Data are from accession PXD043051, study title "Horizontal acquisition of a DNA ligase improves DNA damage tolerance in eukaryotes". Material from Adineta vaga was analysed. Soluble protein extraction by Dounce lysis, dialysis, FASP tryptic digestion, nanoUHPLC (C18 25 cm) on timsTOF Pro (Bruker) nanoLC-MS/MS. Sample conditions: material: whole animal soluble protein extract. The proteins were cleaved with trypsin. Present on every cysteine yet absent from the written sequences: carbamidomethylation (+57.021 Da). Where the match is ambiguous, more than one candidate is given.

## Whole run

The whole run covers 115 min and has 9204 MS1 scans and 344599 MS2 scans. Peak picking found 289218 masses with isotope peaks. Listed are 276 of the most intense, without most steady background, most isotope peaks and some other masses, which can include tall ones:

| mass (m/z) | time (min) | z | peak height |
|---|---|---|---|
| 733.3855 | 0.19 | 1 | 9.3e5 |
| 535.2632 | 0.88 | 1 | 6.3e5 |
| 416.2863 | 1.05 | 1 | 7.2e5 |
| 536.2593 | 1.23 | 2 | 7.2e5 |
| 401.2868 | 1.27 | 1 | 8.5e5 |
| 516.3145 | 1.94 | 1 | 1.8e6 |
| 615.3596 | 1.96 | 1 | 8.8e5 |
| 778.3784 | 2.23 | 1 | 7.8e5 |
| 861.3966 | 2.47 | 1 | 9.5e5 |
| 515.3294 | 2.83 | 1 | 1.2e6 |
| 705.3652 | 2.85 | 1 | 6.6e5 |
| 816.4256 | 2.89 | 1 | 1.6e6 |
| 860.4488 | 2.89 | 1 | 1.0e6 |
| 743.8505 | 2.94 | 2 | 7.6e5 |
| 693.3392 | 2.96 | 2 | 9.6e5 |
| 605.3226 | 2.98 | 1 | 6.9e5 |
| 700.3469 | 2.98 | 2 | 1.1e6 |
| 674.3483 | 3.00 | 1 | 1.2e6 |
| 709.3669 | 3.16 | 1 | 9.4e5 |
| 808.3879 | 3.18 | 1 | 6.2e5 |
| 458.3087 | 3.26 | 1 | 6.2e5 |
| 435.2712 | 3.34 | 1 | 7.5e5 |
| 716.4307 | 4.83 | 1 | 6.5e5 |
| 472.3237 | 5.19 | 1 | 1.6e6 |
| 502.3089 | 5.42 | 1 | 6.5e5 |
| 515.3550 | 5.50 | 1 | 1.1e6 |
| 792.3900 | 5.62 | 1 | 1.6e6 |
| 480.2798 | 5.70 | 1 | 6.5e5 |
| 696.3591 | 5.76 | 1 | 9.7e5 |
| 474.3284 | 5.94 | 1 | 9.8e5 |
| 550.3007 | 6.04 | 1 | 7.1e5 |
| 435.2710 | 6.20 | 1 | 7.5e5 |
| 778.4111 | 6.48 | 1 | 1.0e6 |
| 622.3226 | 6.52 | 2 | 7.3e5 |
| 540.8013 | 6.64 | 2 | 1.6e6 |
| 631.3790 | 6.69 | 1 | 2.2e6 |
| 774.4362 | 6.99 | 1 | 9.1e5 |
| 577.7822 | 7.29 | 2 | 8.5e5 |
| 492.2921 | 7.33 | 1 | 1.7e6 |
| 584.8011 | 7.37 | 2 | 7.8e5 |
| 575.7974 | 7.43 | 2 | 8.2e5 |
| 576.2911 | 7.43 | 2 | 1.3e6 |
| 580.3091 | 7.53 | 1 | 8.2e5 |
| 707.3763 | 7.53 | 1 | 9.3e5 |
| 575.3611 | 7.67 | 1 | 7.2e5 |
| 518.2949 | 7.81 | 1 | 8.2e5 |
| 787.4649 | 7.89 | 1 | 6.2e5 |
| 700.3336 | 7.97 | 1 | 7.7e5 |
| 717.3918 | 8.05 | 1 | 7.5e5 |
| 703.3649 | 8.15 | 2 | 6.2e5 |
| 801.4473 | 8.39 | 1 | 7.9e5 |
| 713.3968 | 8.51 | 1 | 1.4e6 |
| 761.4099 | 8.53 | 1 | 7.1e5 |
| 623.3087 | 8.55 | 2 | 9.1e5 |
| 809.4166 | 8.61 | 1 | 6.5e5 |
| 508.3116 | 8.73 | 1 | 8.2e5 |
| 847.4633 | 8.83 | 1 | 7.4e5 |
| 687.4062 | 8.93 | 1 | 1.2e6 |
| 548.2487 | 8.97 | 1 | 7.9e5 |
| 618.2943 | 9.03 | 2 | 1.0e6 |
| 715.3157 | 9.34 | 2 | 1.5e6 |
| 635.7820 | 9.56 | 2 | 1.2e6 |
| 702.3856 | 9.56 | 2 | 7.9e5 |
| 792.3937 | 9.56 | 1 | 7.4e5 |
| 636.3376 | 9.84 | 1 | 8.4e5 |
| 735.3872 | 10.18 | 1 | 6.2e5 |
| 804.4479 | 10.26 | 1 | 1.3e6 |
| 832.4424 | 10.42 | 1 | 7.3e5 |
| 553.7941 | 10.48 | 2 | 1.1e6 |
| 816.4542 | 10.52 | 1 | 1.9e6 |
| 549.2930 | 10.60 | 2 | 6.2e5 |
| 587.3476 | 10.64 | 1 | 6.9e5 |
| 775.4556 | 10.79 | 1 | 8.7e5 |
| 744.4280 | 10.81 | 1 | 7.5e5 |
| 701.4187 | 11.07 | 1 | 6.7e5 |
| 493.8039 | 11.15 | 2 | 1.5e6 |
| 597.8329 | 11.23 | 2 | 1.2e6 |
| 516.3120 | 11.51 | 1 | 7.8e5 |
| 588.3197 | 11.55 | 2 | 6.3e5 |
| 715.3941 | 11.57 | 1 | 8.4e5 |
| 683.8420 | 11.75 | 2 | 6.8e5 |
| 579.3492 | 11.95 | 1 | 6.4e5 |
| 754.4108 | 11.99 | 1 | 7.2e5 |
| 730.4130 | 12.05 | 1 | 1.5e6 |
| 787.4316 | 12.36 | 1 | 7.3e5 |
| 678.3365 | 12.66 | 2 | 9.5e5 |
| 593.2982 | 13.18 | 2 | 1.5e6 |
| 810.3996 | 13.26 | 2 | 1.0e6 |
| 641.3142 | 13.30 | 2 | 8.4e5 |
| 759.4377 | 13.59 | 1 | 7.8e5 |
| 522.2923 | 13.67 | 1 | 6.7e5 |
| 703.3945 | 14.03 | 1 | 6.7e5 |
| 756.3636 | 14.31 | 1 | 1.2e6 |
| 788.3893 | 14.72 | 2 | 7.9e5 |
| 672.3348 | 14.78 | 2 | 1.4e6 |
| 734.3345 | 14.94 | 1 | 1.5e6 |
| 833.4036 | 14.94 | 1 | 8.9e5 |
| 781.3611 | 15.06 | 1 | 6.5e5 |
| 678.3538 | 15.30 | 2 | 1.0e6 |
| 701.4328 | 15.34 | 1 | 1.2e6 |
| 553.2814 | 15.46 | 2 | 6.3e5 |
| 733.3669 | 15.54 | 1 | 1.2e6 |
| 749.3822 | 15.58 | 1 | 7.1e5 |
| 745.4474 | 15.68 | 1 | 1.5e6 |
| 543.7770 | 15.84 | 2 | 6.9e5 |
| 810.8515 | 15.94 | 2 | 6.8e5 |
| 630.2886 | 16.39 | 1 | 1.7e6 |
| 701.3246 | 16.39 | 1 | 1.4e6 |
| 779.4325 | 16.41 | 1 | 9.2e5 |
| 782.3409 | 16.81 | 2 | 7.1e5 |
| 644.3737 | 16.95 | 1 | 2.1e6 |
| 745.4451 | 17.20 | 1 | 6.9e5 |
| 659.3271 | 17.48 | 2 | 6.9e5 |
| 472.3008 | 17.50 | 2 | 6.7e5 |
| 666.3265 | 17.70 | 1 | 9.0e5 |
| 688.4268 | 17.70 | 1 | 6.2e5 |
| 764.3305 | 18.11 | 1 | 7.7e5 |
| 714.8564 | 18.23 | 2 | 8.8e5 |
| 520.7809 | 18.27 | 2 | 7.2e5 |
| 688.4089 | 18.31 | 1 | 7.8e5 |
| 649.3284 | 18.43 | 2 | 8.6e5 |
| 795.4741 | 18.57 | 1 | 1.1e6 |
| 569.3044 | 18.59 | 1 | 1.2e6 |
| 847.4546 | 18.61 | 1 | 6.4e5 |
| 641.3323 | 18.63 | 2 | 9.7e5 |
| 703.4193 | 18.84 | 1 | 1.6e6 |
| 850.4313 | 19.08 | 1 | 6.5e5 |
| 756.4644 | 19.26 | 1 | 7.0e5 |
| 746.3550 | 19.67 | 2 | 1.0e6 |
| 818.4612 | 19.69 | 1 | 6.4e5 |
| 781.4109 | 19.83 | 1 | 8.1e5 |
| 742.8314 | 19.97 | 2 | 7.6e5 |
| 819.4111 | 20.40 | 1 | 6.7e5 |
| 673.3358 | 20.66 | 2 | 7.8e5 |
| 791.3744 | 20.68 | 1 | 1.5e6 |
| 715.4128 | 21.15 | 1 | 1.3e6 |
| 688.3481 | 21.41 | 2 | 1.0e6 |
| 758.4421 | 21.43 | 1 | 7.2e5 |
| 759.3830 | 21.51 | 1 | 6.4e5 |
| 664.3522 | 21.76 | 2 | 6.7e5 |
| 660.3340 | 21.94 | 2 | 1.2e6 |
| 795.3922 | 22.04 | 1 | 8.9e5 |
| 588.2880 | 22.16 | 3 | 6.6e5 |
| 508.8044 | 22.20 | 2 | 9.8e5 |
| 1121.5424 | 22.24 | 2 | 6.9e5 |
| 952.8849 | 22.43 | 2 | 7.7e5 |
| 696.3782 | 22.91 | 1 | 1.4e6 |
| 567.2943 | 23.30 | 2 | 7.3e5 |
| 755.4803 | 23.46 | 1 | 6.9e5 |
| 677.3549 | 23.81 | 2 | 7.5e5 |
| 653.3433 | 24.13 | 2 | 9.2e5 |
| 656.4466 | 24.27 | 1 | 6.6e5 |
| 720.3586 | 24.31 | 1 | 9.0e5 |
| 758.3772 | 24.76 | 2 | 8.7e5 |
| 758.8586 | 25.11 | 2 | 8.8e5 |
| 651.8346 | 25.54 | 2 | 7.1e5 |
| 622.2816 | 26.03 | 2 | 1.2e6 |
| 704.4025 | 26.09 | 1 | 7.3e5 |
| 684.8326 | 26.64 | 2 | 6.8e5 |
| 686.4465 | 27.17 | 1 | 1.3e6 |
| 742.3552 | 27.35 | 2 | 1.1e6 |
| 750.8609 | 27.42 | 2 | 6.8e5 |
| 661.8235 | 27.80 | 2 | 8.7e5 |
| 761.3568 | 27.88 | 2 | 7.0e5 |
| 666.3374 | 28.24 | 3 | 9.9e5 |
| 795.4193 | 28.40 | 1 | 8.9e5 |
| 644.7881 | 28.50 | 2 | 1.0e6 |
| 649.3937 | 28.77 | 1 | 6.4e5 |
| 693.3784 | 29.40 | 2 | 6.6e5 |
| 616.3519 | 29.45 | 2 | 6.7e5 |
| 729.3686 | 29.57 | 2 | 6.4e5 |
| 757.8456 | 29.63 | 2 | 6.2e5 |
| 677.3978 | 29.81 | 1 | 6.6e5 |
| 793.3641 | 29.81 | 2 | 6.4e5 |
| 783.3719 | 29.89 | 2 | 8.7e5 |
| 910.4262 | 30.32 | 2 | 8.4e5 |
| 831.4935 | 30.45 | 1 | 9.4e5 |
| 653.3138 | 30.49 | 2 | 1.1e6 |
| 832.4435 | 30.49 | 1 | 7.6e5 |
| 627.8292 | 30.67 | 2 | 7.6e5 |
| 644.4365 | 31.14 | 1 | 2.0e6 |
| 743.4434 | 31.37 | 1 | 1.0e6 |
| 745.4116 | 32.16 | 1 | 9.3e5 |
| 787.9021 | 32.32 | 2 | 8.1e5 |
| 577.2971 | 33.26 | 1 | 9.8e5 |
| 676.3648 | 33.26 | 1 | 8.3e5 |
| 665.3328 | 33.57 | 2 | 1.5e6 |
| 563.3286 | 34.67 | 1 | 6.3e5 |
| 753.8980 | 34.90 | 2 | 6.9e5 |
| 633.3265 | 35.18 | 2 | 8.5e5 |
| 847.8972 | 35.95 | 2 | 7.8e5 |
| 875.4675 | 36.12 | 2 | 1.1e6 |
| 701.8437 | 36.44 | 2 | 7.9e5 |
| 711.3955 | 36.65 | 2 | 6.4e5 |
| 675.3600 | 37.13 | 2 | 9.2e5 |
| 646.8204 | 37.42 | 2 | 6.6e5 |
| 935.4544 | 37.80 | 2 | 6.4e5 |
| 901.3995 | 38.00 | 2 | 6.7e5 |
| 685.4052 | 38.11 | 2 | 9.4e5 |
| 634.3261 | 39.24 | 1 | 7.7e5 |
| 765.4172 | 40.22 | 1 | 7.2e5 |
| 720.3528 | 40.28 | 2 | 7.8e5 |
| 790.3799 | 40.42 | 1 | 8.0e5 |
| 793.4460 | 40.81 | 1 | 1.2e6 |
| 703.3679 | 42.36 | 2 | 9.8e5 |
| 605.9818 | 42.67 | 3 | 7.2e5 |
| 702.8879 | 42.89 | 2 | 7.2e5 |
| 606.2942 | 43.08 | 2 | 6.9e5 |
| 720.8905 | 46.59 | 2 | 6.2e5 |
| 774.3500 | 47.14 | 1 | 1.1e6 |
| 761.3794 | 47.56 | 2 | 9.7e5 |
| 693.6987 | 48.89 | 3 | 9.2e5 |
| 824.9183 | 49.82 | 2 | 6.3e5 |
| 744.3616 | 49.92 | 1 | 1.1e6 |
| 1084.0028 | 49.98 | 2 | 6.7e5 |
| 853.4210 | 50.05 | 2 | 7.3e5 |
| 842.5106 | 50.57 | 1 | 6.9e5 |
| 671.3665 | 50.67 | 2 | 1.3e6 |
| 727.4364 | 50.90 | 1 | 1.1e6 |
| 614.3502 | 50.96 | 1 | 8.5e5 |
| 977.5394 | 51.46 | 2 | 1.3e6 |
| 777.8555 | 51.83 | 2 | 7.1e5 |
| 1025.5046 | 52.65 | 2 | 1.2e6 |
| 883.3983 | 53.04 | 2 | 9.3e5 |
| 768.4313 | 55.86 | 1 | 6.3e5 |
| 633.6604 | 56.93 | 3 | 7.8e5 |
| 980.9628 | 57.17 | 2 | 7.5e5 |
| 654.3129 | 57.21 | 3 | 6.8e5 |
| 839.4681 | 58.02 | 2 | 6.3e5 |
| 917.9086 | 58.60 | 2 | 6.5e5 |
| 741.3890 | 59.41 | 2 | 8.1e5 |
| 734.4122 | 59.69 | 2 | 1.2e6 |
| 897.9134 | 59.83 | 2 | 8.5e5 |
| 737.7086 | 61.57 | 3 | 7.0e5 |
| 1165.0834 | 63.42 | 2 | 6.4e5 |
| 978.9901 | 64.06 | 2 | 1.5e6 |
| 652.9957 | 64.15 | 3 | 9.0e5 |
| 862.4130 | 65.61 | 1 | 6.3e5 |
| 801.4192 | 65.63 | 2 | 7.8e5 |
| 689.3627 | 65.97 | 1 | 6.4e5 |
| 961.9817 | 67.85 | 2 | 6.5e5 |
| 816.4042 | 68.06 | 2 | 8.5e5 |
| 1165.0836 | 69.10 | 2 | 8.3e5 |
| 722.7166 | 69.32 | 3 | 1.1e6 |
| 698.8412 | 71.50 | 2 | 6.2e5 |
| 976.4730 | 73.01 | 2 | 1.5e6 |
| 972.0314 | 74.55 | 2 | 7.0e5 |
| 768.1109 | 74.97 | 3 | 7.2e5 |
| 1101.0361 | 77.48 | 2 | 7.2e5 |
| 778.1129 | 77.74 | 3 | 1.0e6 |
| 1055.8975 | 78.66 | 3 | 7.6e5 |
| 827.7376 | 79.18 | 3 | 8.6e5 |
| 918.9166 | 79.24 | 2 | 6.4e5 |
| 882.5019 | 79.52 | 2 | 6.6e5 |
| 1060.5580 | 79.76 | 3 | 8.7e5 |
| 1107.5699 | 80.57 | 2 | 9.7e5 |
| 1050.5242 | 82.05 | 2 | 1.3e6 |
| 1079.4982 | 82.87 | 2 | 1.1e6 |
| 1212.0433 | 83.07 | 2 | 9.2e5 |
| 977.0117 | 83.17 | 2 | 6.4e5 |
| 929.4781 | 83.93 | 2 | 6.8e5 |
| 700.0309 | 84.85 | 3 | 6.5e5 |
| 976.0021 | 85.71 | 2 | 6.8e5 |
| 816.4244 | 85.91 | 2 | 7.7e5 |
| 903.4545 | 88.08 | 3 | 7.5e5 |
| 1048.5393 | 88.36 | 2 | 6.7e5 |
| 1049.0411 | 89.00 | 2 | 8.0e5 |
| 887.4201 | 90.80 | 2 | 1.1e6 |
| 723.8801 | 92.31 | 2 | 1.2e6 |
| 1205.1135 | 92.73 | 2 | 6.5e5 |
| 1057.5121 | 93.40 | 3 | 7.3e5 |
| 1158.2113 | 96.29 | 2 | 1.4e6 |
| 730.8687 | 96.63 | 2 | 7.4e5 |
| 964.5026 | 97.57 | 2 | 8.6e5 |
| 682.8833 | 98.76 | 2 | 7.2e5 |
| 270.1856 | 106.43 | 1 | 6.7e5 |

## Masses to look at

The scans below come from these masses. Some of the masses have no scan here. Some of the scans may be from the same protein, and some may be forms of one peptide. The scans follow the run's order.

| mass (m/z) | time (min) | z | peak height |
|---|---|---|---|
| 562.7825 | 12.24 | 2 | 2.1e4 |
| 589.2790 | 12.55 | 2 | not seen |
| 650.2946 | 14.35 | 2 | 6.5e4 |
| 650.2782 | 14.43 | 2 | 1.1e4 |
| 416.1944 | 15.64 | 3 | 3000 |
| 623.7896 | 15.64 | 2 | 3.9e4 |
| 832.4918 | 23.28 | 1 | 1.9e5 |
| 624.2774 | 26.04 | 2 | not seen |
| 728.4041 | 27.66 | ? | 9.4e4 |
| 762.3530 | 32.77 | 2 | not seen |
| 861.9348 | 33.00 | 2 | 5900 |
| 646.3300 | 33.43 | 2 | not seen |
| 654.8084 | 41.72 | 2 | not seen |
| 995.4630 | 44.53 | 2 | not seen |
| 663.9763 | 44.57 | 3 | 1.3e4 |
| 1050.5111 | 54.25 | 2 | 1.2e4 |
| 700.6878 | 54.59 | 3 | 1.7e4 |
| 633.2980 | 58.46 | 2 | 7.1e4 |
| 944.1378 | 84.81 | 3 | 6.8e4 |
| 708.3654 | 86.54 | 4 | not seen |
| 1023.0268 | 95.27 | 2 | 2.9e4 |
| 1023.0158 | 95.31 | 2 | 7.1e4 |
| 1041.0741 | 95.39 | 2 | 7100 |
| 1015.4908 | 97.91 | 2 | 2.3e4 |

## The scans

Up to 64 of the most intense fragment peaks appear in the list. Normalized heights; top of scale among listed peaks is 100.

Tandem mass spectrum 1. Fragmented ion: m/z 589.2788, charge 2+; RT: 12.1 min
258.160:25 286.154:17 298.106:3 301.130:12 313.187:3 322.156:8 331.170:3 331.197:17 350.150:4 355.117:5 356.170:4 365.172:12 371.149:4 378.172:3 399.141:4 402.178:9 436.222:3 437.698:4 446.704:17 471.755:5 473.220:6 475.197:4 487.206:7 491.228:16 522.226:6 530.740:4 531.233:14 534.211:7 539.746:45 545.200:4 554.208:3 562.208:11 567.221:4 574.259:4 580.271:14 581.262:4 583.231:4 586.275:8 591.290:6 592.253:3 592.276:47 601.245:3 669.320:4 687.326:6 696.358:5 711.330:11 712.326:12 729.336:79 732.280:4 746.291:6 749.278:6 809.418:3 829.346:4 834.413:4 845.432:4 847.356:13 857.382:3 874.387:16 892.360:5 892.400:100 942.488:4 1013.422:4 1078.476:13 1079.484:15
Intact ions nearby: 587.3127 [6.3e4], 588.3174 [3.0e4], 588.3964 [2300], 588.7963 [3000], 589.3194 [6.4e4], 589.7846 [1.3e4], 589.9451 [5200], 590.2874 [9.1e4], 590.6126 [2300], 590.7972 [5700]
Putative peptide: VWYHTCPSK, 0.99
Protein: ATP-dependent RNA helicase (EDS130_LOCUS18331, A0A814LP90, Adineta ricciae)
What each peak is: 258.160 -> a2, 286.154 -> b2, 301.130 -> int(YH), 313.187 -> y3-H2O, 322.156 -> int(WY-CO), 331.197 -> y3, 350.150 -> int(WY), 356.170 -> y6-H2O++, 365.172 -> y6++, 402.178 -> int(YHT), 437.698 -> y7-H2O++, 446.704 -> y7++, 473.220 -> y4-H2O, 487.206 -> int(WYH), 491.228 -> y4, 530.740 -> y8-H2O++, 531.233 -> y8-NH3++, 539.746 -> y8++, 562.208 -> int(YHTC), 580.271 -> prec-H2O++, 586.275 -> b4, 592.276 -> y5, 669.320 -> b5-H2O, 687.326 -> b5, 711.330 -> y6-H2O, 729.336 -> y6, 829.346 -> b6-H2O, 847.356 -> b6, 874.387 -> y7-H2O, 892.400 -> y7, 1013.422 -> b8-H2O, 1078.476 -> y8, 1079.484 -> y8 M+1

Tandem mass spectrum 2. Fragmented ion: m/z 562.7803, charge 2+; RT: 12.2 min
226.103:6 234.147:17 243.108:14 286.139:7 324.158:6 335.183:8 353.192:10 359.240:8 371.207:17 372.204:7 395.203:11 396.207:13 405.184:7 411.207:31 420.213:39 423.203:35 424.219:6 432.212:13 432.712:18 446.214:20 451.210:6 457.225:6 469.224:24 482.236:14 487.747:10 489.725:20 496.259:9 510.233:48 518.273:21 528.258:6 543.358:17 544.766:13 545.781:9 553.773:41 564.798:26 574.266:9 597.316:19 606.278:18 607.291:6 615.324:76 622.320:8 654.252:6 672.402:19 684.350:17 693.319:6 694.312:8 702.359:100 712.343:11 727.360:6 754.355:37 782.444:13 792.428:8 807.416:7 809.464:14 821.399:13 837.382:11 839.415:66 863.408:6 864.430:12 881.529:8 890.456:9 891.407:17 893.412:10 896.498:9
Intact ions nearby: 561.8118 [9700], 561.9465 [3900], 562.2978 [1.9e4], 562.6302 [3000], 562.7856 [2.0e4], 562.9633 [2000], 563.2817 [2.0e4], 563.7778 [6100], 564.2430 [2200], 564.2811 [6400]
Putative peptide: DGIHSPFHSK, 0.99
Protein: Uncharacterized protein (XAT740_LOCUS9365, A0A814BBW4, Adineta ricciae)
What each peak is: 234.147 -> y2, 286.139 -> b3, 353.192 -> y3-H2O, 371.207 -> y3, 395.203 -> a4, 405.184 -> b4-H2O, 411.207 -> y7-H2O++, 420.213 -> y7++, 423.203 -> b4, 446.214 -> b8++, 469.224 -> int(HSPF), 482.236 -> a5, 489.725 -> b9++, 496.259 -> y9-H2O++, 510.233 -> b5, 518.273 -> y4, 553.773 -> prec-H2O++, 597.316 -> y5-H2O, 607.291 -> b6, 615.324 -> y5, 684.350 -> y6-H2O, 702.359 -> y6, 754.355 -> b7, 821.399 -> y7-H2O, 839.415 -> y7, 891.407 -> b8

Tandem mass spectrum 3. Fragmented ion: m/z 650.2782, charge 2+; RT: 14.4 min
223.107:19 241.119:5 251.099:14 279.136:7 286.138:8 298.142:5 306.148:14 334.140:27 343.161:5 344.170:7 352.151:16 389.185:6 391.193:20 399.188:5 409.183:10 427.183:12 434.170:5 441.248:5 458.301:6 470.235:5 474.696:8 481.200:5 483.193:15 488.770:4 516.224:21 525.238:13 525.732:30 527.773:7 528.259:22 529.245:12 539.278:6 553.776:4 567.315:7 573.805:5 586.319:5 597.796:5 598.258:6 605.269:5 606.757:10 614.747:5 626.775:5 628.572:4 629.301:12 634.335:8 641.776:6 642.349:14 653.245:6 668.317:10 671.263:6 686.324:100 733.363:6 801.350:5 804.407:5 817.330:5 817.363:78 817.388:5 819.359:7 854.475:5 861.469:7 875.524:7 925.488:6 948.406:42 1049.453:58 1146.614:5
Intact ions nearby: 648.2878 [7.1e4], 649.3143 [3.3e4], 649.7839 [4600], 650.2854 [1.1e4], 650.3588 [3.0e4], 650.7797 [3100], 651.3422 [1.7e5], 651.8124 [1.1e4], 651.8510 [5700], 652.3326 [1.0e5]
Putative peptide: no reliable match

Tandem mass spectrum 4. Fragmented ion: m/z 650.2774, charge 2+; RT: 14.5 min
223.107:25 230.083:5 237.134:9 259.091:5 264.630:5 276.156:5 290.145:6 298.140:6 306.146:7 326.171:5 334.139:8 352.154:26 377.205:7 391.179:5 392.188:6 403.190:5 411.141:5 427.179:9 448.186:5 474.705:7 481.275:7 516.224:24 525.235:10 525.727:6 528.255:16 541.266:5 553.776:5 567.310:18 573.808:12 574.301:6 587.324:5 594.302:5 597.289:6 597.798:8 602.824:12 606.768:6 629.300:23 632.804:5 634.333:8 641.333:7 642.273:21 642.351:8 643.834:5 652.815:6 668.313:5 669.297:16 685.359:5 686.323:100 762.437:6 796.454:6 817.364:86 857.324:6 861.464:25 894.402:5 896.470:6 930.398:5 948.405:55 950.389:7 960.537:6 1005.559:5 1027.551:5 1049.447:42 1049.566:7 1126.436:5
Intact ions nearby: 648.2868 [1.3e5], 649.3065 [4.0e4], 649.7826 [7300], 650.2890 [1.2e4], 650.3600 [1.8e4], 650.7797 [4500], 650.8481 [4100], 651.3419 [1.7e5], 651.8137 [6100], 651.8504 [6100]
Putative peptide: unassigned

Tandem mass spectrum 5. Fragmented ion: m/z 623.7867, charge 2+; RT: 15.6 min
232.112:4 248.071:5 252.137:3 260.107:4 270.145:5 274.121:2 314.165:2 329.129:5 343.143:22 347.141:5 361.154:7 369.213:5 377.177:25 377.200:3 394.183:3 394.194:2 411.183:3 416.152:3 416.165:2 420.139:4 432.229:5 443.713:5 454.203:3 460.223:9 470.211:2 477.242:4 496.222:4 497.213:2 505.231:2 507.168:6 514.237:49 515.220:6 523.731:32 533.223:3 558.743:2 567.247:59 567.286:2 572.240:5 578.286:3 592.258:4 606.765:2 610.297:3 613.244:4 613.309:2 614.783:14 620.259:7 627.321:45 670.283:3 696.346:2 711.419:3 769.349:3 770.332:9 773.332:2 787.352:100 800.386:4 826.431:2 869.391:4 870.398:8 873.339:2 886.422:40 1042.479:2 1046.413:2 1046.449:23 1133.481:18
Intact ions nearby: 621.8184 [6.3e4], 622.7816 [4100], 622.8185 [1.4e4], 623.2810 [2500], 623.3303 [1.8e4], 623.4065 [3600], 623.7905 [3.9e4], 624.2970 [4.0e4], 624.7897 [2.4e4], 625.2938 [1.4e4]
Putative peptide: LSCVCLHSDR, 0.99
Protein: ATP-dependent RNA helicase (EDS130_LOCUS18331, A0A814LP90, Adineta ricciae)
What each peak is: 232.112 -> int(CV-CO), 248.071 -> int(SC), 260.107 -> int(CV), 274.121 -> int(CL), 314.165 -> y5++, 329.129 -> int(SCV-H2O), 343.143 -> b3-H2O, 347.141 -> int(SCV), 361.154 -> b3, 377.177 -> y3, 394.183 -> y6++, 411.183 -> int(CLH), 420.139 -> int(CVC), 432.229 -> a4, 443.713 -> y7++, 460.223 -> b4, 470.211 -> b8-H2O++, 496.222 -> y4-H2O, 497.213 -> y4-NH3, 507.168 -> int(SCVC), 514.237 -> y4, 515.220 -> y8-NH3++, 523.731 -> y8++, 533.223 -> int(CVCL), 567.247 -> y9++, 592.258 -> a5, 610.297 -> y5-NH3, 614.783 -> prec-H2O++, 620.259 -> b5, 627.321 -> y5, 769.349 -> y6-H2O, 770.332 -> y6-NH3, 787.352 -> y6, 869.391 -> y7-NH3, 870.398 -> b7, 886.422 -> y7, 1046.449 -> y8, 1133.481 -> y9

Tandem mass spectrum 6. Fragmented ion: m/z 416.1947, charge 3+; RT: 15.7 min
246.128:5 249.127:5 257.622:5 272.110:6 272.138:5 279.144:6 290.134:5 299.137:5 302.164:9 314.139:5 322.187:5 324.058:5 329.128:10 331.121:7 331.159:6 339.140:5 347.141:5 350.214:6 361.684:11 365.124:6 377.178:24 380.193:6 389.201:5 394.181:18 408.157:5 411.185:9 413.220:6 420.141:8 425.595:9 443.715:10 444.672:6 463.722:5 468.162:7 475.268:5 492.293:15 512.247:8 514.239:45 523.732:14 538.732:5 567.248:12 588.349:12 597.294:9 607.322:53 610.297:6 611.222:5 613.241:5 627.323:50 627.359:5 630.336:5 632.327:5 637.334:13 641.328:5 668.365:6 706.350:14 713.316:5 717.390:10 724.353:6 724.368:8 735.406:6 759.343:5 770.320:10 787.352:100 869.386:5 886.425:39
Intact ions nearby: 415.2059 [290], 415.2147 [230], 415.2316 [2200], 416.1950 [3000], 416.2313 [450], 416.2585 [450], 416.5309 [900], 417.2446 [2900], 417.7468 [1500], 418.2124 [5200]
Same neutral mass as scan 5, at another charge and at about the same time. The peaks in common include that scan's y4, y5, y6, y6++, y7, y7++, y8++ and y9++.
Putative peptide: LSCVCLHSDR, 0.99
Protein: ATP-dependent RNA helicase (EDS130_LOCUS18331, A0A814LP90, Adineta ricciae)
What each peak is: 257.622 -> y4++, 272.138 -> y2-H2O, 329.128 -> int(SCV-H2O), 347.141 -> int(SCV), 377.178 -> y3, 394.181 -> y6++, 411.185 -> int(CLH), 420.141 -> int(CVC), 443.715 -> y7++, 514.239 -> y4, 523.732 -> y8++, 567.248 -> y9++, 610.297 -> y5-NH3, 627.323 -> y5, 770.320 -> y6-NH3, 787.352 -> y6, 886.425 -> y7

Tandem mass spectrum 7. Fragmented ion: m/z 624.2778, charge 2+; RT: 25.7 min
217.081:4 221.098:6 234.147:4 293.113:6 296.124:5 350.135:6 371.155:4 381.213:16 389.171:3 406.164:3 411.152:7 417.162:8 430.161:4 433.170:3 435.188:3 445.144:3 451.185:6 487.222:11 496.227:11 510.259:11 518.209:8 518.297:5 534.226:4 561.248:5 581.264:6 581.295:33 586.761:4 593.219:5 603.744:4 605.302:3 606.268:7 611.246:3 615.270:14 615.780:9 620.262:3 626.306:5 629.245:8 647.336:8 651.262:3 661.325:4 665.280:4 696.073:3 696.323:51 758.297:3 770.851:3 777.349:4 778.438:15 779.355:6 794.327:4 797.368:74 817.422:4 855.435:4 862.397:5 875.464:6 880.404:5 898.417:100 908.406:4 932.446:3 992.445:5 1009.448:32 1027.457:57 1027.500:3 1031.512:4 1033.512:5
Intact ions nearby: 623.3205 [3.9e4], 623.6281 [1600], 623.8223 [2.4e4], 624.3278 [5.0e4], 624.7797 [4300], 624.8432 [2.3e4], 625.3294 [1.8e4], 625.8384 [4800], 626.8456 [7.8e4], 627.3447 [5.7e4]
Putative peptide: GYETTDAEFSK, 0.99
Protein: Uncharacterized protein (XAT740_LOCUS9365, A0A814BBW4, Adineta ricciae)
What each peak is: 217.081 -> int(TD), 234.147 -> y2, 293.113 -> int(YE), 350.135 -> b3, 381.213 -> y3, 417.162 -> int(TDAE), 433.170 -> b4-H2O, 435.188 -> int(AEFS), 451.185 -> b4, 510.259 -> y4, 534.226 -> b5-H2O, 581.295 -> y5, 586.761 -> y10-H2O++, 615.270 -> prec-H2O++, 696.323 -> y6, 779.355 -> y7-H2O, 797.368 -> y7, 880.404 -> y8-H2O, 898.417 -> y8, 1009.448 -> y9-H2O, 1027.457 -> y9

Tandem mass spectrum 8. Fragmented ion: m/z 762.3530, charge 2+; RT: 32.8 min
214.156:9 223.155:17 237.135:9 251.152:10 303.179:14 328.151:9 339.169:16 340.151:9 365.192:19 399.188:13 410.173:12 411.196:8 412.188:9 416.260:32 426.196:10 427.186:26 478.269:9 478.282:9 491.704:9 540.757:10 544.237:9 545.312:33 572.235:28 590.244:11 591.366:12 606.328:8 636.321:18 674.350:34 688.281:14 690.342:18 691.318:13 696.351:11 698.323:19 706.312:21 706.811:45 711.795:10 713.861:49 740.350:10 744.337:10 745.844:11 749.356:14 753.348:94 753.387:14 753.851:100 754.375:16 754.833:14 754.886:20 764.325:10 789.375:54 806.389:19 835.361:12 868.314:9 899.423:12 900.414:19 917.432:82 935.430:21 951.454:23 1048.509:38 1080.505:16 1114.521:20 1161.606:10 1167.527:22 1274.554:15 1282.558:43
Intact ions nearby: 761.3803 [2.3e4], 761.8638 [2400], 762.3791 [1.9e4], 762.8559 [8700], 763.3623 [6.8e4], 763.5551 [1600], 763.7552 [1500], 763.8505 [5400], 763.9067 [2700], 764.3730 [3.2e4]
Putative peptide: QLDSYQDEELQR, 0.99
Protein: Kinesin-like protein KIF13A (XAT740_LOCUS23101, A0A814VLY4, Adineta ricciae)
What each peak is: 214.156 -> a2, 303.179 -> y2, 339.169 -> b3-H2O, 340.151 -> b3-NH3, 416.260 -> y3, 426.196 -> b4-H2O, 427.186 -> b4-NH3, 540.757 -> y8++, 545.312 -> y4, 590.244 -> b5-NH3, 674.350 -> y5, 698.323 -> y11++, 753.348 -> prec-H2O++, 753.851 -> prec-NH3++, 789.375 -> y6, 899.423 -> y7-H2O, 900.414 -> y7-NH3, 917.432 -> y7, 1080.505 -> y8, 1167.527 -> y9, 1282.558 -> y10

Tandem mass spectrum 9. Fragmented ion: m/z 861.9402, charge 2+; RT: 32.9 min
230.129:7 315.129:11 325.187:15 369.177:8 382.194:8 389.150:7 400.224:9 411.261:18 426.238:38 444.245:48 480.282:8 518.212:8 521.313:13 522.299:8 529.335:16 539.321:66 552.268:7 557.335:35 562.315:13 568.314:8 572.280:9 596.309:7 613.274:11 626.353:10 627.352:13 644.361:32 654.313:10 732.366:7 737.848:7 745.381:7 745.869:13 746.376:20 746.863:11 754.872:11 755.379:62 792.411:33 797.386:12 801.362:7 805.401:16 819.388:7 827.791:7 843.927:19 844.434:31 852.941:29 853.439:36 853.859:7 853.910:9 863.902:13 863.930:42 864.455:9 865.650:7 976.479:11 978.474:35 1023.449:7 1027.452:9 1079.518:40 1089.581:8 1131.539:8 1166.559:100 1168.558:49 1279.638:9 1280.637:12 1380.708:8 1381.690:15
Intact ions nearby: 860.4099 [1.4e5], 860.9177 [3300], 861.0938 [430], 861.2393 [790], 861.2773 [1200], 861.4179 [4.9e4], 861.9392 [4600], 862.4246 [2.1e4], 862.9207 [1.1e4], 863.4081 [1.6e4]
Putative peptide: LTQTLSTDASE(me)TQSVK, 0.85
Protein: Kinesin-like protein KIF13A (XAT740_LOCUS23101, A0A814VLY4, Adineta ricciae)
What each peak is: 325.187 -> b3-H2O, 426.238 -> b4-H2O, 444.245 -> b4, 529.335 -> a5, 539.321 -> b5-H2O, 557.335 -> b5, 562.315 -> y5, 626.353 -> b6-H2O, 644.361 -> b6, 745.869 -> y14-H2O++, 746.376 -> y14-H2O++ M+1, 754.872 -> y14++, 792.411 -> y7, 805.401 -> y15++, 852.941 -> prec-H2O++, 853.439 -> prec-NH3++, 978.474 -> y9, 1079.518 -> y10, 1166.559 -> y11, 1279.638 -> y12, 1280.637 -> y12 M+1

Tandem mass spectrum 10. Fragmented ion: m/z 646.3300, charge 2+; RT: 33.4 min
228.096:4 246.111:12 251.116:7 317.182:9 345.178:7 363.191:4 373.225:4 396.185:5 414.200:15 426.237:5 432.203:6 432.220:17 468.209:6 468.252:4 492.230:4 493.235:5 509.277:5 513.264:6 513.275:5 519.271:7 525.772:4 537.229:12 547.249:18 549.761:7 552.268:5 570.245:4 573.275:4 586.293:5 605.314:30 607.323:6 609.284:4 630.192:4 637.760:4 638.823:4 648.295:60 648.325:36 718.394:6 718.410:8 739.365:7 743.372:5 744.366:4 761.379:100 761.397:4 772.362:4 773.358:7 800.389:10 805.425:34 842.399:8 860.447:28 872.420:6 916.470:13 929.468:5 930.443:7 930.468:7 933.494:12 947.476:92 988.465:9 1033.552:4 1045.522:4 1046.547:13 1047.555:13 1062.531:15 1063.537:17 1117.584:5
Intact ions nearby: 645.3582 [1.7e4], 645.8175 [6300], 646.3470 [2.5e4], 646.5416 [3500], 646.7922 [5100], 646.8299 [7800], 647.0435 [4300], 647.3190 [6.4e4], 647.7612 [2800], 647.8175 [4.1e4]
Putative peptide: SSAVSVLTDEQR, 0.99
Protein: Uncharacterized protein (XAT740_LOCUS9365, A0A814BBW4, Adineta ricciae)
What each peak is: 228.096 -> b3-H2O, 246.111 -> b3, 317.182 -> a4, 345.178 -> b4, 414.200 -> b5-H2O, 432.203 -> b5, 432.220 -> y3, 513.264 -> b6-H2O, 547.249 -> y4, 648.295 -> y5, 743.372 -> y6-H2O, 744.366 -> y6-NH3, 761.379 -> y6, 860.447 -> b9, 929.468 -> y8-H2O, 930.443 -> y8-NH3, 947.476 -> y8, 1046.547 -> y9, 1047.555 -> y9 M+1, 1117.584 -> y10

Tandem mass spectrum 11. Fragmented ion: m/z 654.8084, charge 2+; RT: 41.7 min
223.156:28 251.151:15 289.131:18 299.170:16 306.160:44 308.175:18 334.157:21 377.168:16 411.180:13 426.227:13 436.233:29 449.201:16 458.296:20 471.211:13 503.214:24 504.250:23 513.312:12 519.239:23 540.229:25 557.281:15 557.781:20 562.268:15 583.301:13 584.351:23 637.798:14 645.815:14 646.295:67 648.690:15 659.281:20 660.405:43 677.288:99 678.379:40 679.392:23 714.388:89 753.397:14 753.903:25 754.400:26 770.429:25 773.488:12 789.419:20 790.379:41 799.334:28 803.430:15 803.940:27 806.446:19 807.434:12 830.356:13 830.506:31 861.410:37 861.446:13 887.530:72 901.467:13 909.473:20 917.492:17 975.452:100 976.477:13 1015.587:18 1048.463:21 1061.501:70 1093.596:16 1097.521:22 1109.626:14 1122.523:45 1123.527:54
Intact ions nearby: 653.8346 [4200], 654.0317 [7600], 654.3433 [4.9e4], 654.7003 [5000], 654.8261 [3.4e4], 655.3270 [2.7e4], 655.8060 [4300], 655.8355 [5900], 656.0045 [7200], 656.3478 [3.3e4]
Putative peptide: WFNAIHYDDK, 0.99
Protein: Uncharacterized protein (XAT740_LOCUS9365, A0A814BBW4, Adineta ricciae)
What each peak is: 299.170 -> int(NAI), 306.160 -> a2, 334.157 -> b2, 377.168 -> y3, 436.233 -> int(NAIH), 519.239 -> b4, 540.229 -> y4, 646.295 -> prec-NH3++, 659.281 -> y5-H2O, 677.288 -> y5, 790.379 -> y6, 861.410 -> y7, 975.452 -> y8, 1122.523 -> y9, 1123.527 -> y9 M+1

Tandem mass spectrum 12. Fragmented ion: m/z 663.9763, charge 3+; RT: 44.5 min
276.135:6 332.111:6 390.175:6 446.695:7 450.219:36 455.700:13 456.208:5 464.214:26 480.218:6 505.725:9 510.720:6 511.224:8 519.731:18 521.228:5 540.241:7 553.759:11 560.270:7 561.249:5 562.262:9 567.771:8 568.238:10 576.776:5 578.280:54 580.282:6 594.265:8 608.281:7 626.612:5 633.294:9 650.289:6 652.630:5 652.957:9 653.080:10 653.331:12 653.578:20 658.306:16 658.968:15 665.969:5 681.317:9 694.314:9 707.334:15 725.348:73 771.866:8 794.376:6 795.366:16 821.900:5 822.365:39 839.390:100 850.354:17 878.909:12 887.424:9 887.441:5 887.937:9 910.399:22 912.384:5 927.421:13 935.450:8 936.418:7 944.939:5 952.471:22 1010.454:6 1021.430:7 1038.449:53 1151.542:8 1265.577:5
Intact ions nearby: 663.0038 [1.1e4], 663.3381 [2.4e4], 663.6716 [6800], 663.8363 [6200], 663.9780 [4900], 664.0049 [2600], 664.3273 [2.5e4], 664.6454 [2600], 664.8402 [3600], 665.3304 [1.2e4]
Putative peptide: unidentified

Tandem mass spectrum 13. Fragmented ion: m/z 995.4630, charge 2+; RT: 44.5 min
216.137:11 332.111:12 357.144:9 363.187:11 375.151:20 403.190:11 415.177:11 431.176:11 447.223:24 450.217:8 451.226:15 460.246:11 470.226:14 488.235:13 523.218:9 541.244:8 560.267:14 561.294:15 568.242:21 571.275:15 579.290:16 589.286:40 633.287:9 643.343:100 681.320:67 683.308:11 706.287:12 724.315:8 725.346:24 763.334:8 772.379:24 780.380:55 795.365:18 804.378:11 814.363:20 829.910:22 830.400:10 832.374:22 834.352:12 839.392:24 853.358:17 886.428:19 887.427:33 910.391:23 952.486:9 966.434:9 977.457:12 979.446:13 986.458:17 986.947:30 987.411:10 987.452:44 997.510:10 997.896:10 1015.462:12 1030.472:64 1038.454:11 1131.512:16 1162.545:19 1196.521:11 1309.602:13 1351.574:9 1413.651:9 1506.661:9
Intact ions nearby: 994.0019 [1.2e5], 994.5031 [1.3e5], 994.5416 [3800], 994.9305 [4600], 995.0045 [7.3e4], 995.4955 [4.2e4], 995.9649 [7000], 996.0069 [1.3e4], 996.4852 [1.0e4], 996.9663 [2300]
Putative peptide: unidentified

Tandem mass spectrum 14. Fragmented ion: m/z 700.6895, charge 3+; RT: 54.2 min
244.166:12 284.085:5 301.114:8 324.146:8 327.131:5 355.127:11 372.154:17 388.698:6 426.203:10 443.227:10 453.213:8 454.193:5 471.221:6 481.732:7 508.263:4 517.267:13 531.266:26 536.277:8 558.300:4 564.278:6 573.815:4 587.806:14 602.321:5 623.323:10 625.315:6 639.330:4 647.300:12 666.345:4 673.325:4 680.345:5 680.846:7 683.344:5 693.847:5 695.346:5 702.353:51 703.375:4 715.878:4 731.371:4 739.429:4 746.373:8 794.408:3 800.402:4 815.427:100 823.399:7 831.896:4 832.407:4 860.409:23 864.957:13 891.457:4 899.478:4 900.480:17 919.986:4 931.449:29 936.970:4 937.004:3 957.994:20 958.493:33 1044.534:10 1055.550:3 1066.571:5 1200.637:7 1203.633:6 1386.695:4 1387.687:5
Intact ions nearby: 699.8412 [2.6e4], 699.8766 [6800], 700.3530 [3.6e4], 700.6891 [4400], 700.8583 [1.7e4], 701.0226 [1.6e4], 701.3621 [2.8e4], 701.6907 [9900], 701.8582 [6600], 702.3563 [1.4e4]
Putative peptide: GQDAVPETVHHVICVVDPK, 0.90
Protein: ATP-dependent RNA helicase (EDS130_LOCUS18331, A0A814LP90, Adineta ricciae)
What each peak is: 244.166 -> y2, 284.085 -> b3-NH3, 301.114 -> b3, 355.127 -> b4-NH3, 372.154 -> b4, 443.227 -> a5, 453.213 -> b5-H2O, 454.193 -> b5-NH3, 471.221 -> b5, 564.278 -> int(PETVH), 602.321 -> y10++, 683.344 -> b13-H2O++, 815.427 -> y14++, 864.957 -> y15++, 900.480 -> y16++, 957.994 -> y17++, 958.493 -> y17++ M+1, 1066.571 -> y9, 1203.633 -> y10

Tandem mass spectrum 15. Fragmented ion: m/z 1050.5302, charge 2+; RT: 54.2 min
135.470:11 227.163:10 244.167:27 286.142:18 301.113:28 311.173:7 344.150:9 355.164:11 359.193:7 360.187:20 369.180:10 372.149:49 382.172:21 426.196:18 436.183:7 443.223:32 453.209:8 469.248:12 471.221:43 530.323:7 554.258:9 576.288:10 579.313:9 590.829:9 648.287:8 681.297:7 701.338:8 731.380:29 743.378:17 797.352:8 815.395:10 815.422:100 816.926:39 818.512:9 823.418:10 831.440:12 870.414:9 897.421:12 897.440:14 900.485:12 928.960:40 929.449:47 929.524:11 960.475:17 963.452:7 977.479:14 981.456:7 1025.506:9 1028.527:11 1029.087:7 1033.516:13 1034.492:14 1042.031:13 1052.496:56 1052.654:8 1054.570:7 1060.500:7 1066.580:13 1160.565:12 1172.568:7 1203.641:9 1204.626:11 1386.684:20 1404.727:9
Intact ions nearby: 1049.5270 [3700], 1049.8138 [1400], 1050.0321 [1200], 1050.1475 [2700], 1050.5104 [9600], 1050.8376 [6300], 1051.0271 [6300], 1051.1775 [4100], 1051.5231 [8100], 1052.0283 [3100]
The same neutral mass as scan 14, at another charge and at about the same time. Shared peaks include scan 14's b3, b4, b5, y2, y9, y10, y14++ and y16++.
Putative peptide: GQDAVPETVHHVICVVDPK, 0.98
Protein: ATP-dependent RNA helicase (EDS130_LOCUS18331, A0A814LP90, Adineta ricciae)
What each peak is: 244.167 -> y2, 286.142 -> int(DAV), 301.113 -> b3, 359.193 -> y3, 372.149 -> b4, 443.223 -> a5, 453.209 -> b5-H2O, 471.221 -> b5, 701.338 -> int(PETVHH), 815.422 -> y14++, 897.440 -> b9, 900.485 -> y16++, 928.960 -> b17++, 929.524 -> y8, 977.479 -> b18++, 1034.492 -> b10, 1042.031 -> prec-NH3++, 1066.580 -> y9, 1203.641 -> y10

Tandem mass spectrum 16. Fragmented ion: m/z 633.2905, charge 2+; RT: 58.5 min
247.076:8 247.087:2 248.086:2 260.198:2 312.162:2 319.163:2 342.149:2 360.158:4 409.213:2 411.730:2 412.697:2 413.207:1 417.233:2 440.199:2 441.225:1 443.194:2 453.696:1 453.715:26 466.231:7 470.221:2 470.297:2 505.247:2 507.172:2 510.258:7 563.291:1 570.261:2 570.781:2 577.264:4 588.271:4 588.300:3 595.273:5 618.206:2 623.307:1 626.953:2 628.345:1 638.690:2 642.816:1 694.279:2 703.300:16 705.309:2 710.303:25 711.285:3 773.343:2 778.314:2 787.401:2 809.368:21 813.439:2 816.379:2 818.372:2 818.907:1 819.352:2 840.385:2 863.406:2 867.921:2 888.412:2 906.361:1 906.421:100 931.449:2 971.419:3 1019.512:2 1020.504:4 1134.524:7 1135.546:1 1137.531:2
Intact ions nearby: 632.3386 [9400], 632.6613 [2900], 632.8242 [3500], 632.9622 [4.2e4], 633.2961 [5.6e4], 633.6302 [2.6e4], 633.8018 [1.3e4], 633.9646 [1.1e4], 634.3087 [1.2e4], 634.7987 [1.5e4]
Putative peptide: MEVPVDEFDGK, 0.99
Protein: ATP-dependent RNA helicase (EDS130_LOCUS18331, A0A814LP90, Adineta ricciae)
What each peak is: 319.163 -> y3, 342.149 -> b3-H2O, 360.158 -> b3, 453.715 -> y8++, 466.231 -> y4, 507.172 -> int(DEFD), 577.264 -> y5-H2O, 588.271 -> int(PVDEF), 595.273 -> y5, 710.303 -> y6, 809.368 -> y7, 888.412 -> y8-H2O, 906.421 -> y8, 1134.524 -> y10

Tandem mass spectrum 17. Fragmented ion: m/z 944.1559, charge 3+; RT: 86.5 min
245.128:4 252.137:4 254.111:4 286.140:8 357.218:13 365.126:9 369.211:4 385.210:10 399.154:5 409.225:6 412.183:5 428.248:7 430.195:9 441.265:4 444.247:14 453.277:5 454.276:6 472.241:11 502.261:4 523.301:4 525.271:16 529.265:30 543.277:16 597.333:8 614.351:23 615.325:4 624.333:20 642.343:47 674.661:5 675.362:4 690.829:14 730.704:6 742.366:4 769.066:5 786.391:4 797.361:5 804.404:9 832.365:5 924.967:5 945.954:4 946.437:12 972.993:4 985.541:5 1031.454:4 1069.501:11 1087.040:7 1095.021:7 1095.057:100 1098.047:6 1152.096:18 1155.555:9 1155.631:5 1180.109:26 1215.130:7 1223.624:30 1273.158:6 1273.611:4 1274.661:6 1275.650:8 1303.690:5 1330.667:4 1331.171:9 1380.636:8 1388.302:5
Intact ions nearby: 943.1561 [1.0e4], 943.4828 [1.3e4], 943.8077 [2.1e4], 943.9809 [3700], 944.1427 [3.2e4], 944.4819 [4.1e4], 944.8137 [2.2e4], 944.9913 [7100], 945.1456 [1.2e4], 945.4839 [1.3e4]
Putative peptide: GIDVSGLPFVINMTLPDEKESYIHR, 0.90
Protein: ATP-dependent RNA helicase (EDS130_LOCUS18331, A0A814LP90, Adineta ricciae)
What each peak is: 245.128 -> int(PF), 286.140 -> b3, 385.210 -> b4, 444.247 -> a5, 472.241 -> b5, 529.265 -> b6, 614.351 -> a7, 624.333 -> b7-H2O, 642.343 -> b7, 675.362 -> y5, 786.391 -> y6-H2O, 804.404 -> y6, 972.993 -> y16++, 985.541 -> b10, 1095.057 -> y18++, 1180.109 -> y20++, 1215.130 -> y21-NH3++, 1223.624 -> y21++, 1273.158 -> y22++, 1273.611 -> y10, 1330.667 -> y23++, 1331.171 -> y23++ M+1

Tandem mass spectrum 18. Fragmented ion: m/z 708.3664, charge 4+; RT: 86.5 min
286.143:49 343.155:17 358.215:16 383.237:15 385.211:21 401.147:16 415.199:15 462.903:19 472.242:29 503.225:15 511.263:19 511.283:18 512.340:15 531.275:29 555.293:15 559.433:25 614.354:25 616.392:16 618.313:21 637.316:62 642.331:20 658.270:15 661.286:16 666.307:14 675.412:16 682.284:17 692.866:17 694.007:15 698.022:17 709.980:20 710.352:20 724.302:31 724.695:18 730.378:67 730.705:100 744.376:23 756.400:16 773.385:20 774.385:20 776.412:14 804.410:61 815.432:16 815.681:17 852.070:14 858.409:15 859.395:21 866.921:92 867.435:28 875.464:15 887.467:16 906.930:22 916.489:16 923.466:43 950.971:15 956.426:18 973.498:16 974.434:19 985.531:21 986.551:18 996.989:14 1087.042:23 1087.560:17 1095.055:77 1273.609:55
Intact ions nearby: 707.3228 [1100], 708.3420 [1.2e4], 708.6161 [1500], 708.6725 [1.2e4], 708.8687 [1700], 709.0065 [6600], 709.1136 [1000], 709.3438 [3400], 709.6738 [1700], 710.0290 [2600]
The same neutral mass as scan 17, at another charge and at about the same time. The peaks in common include that scan's b3, b4, b5, b10, y6, y10 and y18++.
Putative peptide: GIDVSGLPFVINMTLPDEKESYIHR, 0.99
Protein: ATP-dependent RNA helicase (EDS130_LOCUS18331, A0A814LP90, Adineta ricciae)
What each peak is: 286.143 -> b3, 358.215 -> int(LPF), 385.211 -> b4, 462.903 -> y11+++, 472.242 -> b5, 531.275 -> y8++, 637.316 -> y10++, 698.022 -> y17+++, 730.378 -> y18+++, 744.376 -> y12++, 804.410 -> y6, 858.409 -> y14-NH3++, 866.921 -> y14++, 887.467 -> y23+++, 923.466 -> y15++, 985.531 -> b10, 1095.055 -> y18++, 1273.609 -> y10

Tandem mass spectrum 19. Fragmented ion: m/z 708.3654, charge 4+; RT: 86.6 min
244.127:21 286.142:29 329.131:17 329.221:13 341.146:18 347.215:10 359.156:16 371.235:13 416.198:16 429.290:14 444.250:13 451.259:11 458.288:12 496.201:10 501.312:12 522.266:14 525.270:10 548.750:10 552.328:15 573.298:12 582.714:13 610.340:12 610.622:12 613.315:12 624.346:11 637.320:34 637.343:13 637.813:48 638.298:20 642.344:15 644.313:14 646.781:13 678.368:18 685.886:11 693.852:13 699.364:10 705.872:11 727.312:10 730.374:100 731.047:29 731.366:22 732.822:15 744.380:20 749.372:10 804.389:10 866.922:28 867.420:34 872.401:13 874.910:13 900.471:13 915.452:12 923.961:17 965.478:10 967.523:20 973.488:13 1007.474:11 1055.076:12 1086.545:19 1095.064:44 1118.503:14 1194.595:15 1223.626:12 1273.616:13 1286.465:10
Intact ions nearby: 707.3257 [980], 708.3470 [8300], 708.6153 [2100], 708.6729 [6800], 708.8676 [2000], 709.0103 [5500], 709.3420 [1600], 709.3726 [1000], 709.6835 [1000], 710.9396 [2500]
Same precursor as scan 18 and at about the same time. Recurring here: scan 18's b3, y10, y10++, y12++, y14++, y18++ and y18+++.
Putative peptide: GIDVSGLPFVINMTLPDEKESYIHR, 0.90
Protein: ATP-dependent RNA helicase (EDS130_LOCUS18331, A0A814LP90, Adineta ricciae)
What each peak is: 244.127 -> int(VSG), 286.142 -> b3, 359.156 -> int(DVSG), 522.266 -> y8-H2O++, 624.346 -> b7-H2O, 637.320 -> y10++, 642.344 -> b7, 693.852 -> y11++, 730.374 -> y18+++, 744.380 -> y12++, 804.389 -> y6, 866.922 -> y14++, 867.420 -> y14++ M+1, 915.452 -> y7-NH3, 967.523 -> b10-H2O, 1086.545 -> y18-NH3++, 1095.064 -> y18++, 1194.595 -> b22-H2O++, 1223.626 -> y21++, 1273.616 -> y10

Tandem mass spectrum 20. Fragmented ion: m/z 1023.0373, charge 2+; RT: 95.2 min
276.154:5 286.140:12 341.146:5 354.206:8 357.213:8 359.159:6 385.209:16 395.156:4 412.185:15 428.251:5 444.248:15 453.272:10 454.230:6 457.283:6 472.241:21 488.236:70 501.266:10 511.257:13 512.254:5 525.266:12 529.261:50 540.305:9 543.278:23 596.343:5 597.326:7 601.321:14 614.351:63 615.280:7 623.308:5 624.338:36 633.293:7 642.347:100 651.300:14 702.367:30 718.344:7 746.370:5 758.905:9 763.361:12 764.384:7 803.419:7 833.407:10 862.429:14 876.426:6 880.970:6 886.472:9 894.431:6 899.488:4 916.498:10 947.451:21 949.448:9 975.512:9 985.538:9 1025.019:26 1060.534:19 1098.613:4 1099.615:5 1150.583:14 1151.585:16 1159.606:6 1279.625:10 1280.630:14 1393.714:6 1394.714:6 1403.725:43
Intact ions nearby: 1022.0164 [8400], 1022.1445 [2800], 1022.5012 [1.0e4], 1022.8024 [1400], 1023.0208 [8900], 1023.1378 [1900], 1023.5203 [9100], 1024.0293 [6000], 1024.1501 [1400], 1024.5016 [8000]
Relative to scan 19, the neutral mass is about 785.37 Da lighter. Recurring here: that scan's b3 and b7. Shifted by that mass: scan 19's y10 to 488.236 (y4 here).
Putative peptide: GIDVSGLPFVINMTLPDEK, 0.99
Protein: ATP-dependent RNA helicase (EDS130_LOCUS18331, A0A814LP90, Adineta ricciae)
What each peak is: 276.154 -> y2, 286.140 -> b3, 357.213 -> a4, 359.159 -> int(DVSG), 385.209 -> b4, 444.248 -> a5, 454.230 -> b5-H2O, 457.283 -> int(LPFV), 472.241 -> b5, 488.236 -> y4, 501.266 -> a6, 511.257 -> b6-H2O, 529.261 -> b6, 601.321 -> y5, 614.351 -> a7, 624.338 -> b7-H2O, 642.347 -> b7, 702.367 -> y6, 758.905 -> y13++, 833.407 -> y7, 886.472 -> b9, 947.451 -> y8, 985.538 -> b10, 1060.534 -> y9, 1098.613 -> b11, 1099.615 -> b11 M+1, 1159.606 -> y10, 1403.725 -> y12

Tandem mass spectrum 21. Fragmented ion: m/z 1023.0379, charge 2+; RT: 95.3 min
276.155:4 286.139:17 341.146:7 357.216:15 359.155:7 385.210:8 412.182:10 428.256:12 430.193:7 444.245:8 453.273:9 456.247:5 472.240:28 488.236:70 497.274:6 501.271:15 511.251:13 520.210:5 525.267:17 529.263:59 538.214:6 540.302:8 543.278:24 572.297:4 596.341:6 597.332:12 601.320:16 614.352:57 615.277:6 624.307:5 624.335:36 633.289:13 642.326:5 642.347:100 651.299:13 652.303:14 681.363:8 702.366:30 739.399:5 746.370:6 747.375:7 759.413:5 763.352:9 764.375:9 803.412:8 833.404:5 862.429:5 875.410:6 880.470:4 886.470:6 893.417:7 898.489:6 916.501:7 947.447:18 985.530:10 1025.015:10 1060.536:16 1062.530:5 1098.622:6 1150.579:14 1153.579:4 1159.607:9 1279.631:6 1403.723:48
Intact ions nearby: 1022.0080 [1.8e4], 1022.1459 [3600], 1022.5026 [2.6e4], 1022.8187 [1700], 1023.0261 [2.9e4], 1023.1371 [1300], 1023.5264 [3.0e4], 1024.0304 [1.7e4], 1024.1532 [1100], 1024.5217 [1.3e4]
The same precursor as scan 20 and at about the same time. Recurring here: scan 20's y4, y5, y6, y7, y8, y9, y10 and y12.
Putative peptide: GIDVSGLPFVINMTLPDEK, 0.99
Protein: ATP-dependent RNA helicase (EDS130_LOCUS18331, A0A814LP90, Adineta ricciae)
What each peak is: 276.155 -> y2, 286.139 -> b3, 357.216 -> a4, 359.155 -> int(DVSG), 385.210 -> b4, 444.245 -> a5, 472.240 -> b5, 488.236 -> y4, 501.271 -> a6, 511.251 -> b6-H2O, 529.263 -> b6, 601.320 -> y5, 614.352 -> a7, 624.335 -> b7-H2O, 642.347 -> b7, 702.366 -> y6, 739.399 -> b8, 833.404 -> y7, 880.470 -> y16++, 886.470 -> b9, 947.447 -> y8, 985.530 -> b10, 1060.536 -> y9, 1098.622 -> b11, 1159.607 -> y10, 1403.723 -> y12

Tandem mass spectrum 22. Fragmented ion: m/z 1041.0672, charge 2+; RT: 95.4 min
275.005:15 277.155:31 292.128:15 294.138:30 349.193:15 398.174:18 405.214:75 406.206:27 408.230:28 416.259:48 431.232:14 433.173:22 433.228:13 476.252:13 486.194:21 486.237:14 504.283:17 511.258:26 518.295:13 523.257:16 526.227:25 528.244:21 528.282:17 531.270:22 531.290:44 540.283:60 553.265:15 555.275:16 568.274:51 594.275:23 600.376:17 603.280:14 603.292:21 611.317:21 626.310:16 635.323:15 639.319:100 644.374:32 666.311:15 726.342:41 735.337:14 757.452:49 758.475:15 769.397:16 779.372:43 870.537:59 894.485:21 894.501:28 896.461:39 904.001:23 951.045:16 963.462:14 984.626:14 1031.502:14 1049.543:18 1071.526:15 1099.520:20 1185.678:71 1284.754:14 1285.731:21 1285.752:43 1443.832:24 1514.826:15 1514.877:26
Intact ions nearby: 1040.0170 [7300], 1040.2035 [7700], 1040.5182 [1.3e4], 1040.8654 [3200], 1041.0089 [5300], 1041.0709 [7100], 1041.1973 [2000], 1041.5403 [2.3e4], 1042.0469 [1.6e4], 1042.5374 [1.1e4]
Putative peptide: YIQYASAVDSLLLLDQLR, 0.99
Protein: Kinesin-like protein KIF13A (XAT740_LOCUS23101, A0A814VLY4, Adineta ricciae)
What each peak is: 277.155 -> b2, 292.128 -> int(QY), 405.214 -> b3, 416.259 -> y3, 476.252 -> int(IQYA), 531.290 -> y4, 540.283 -> a4, 568.274 -> b4, 611.317 -> a5, 639.319 -> b5, 644.374 -> y5, 726.342 -> b6, 757.452 -> y6, 779.372 -> b7-H2O, 870.537 -> y7, 894.485 -> y16-NH3++, 896.461 -> b8, 1185.678 -> y10, 1284.754 -> y11

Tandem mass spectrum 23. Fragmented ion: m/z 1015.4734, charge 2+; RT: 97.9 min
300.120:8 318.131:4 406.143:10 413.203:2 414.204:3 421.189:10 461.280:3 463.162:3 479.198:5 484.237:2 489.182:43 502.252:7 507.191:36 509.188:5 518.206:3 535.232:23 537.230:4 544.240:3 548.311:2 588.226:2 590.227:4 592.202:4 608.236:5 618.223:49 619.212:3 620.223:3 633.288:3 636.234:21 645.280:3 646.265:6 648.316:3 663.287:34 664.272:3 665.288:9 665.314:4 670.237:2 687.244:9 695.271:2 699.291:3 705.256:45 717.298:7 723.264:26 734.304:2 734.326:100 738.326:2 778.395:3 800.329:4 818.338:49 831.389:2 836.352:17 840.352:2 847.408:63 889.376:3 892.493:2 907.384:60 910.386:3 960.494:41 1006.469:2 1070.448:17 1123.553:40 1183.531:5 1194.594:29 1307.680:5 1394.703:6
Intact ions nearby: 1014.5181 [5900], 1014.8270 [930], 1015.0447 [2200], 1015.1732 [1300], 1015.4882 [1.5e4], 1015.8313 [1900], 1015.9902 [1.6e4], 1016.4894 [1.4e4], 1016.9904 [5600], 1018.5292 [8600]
Putative peptide: unknown

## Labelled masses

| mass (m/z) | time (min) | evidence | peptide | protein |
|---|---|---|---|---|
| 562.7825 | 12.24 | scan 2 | DGIHSPFHSK | Uncharacterized protein (A0A814BBW4) |
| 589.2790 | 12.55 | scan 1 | VWYHTCPSK | ATP-dependent RNA helicase (A0A814LP90) |
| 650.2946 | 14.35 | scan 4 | unknown | - |
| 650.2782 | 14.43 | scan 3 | unknown | - |
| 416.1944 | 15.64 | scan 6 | LSCVCLHSDR | ATP-dependent RNA helicase (A0A814LP90) |
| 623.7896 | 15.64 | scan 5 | LSCVCLHSDR | ATP-dependent RNA helicase (A0A814LP90) |
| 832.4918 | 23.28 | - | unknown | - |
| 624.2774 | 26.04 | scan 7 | GYETTDAEFSK | Uncharacterized protein (A0A814BBW4) |
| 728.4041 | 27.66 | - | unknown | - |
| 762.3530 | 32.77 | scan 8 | QLDSYQDEELQR | Kinesin-like protein KIF13A (A0A814VLY4) |
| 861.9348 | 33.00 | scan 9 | LTQTLSTDASE(me)TQSVK | Kinesin-like protein KIF13A (A0A814VLY4) |
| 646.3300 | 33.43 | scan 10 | SSAVSVLTDEQR | Uncharacterized protein (A0A814BBW4) |
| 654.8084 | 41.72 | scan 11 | WFNAIHYDDK | Uncharacterized protein (A0A814BBW4) |
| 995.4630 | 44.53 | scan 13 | unknown | - |
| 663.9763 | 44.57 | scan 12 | unknown | - |
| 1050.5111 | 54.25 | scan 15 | GQDAVPETVHHVICVVDPK | ATP-dependent RNA helicase (A0A814LP90) |
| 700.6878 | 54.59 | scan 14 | GQDAVPETVHHVICVVDPK | ATP-dependent RNA helicase (A0A814LP90) |
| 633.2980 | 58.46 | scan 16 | MEVPVDEFDGK | ATP-dependent RNA helicase (A0A814LP90) |
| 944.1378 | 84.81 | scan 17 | GIDVSGLPFVINMTLPDEKESYIHR | ATP-dependent RNA helicase (A0A814LP90) |
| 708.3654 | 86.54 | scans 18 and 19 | GIDVSGLPFVINMTLPDEKESYIHR | ATP-dependent RNA helicase (A0A814LP90) |
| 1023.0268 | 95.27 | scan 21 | GIDVSGLPFVINMTLPDEK | ATP-dependent RNA helicase (A0A814LP90) |
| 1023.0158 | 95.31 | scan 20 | GIDVSGLPFVINMTLPDEK | ATP-dependent RNA helicase (A0A814LP90) |
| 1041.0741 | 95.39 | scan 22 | YIQYASAVDSLLLLDQLR | Kinesin-like protein KIF13A (A0A814VLY4) |
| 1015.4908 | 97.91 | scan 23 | unknown | - |

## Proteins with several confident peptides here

- Scans 1, 5, 6, 14, 15, 16, 17, 18, 19, 20 and 21: 6 peptides of ATP-dependent RNA helicase (EDS130_LOCUS18331, A0A814LP90, Adineta ricciae). These scans cover residues 437-455, 543-552, 581-605, 629-637 and 680-690 of its 743 residues.
- Scans 2, 7, 10 and 11: 4 peptides of Uncharacterized protein (XAT740_LOCUS9365, A0A814BBW4, Adineta ricciae). These scans cover residues 35-46 and 136-166 of its 172 residues.
- Scans 8, 9 and 22: 3 peptides of Kinesin-like protein KIF13A (XAT740_LOCUS23101, A0A814VLY4, Adineta ricciae). These scans cover residues 252-267, 1130-1141 and 1386-1403 of its 1704 residues.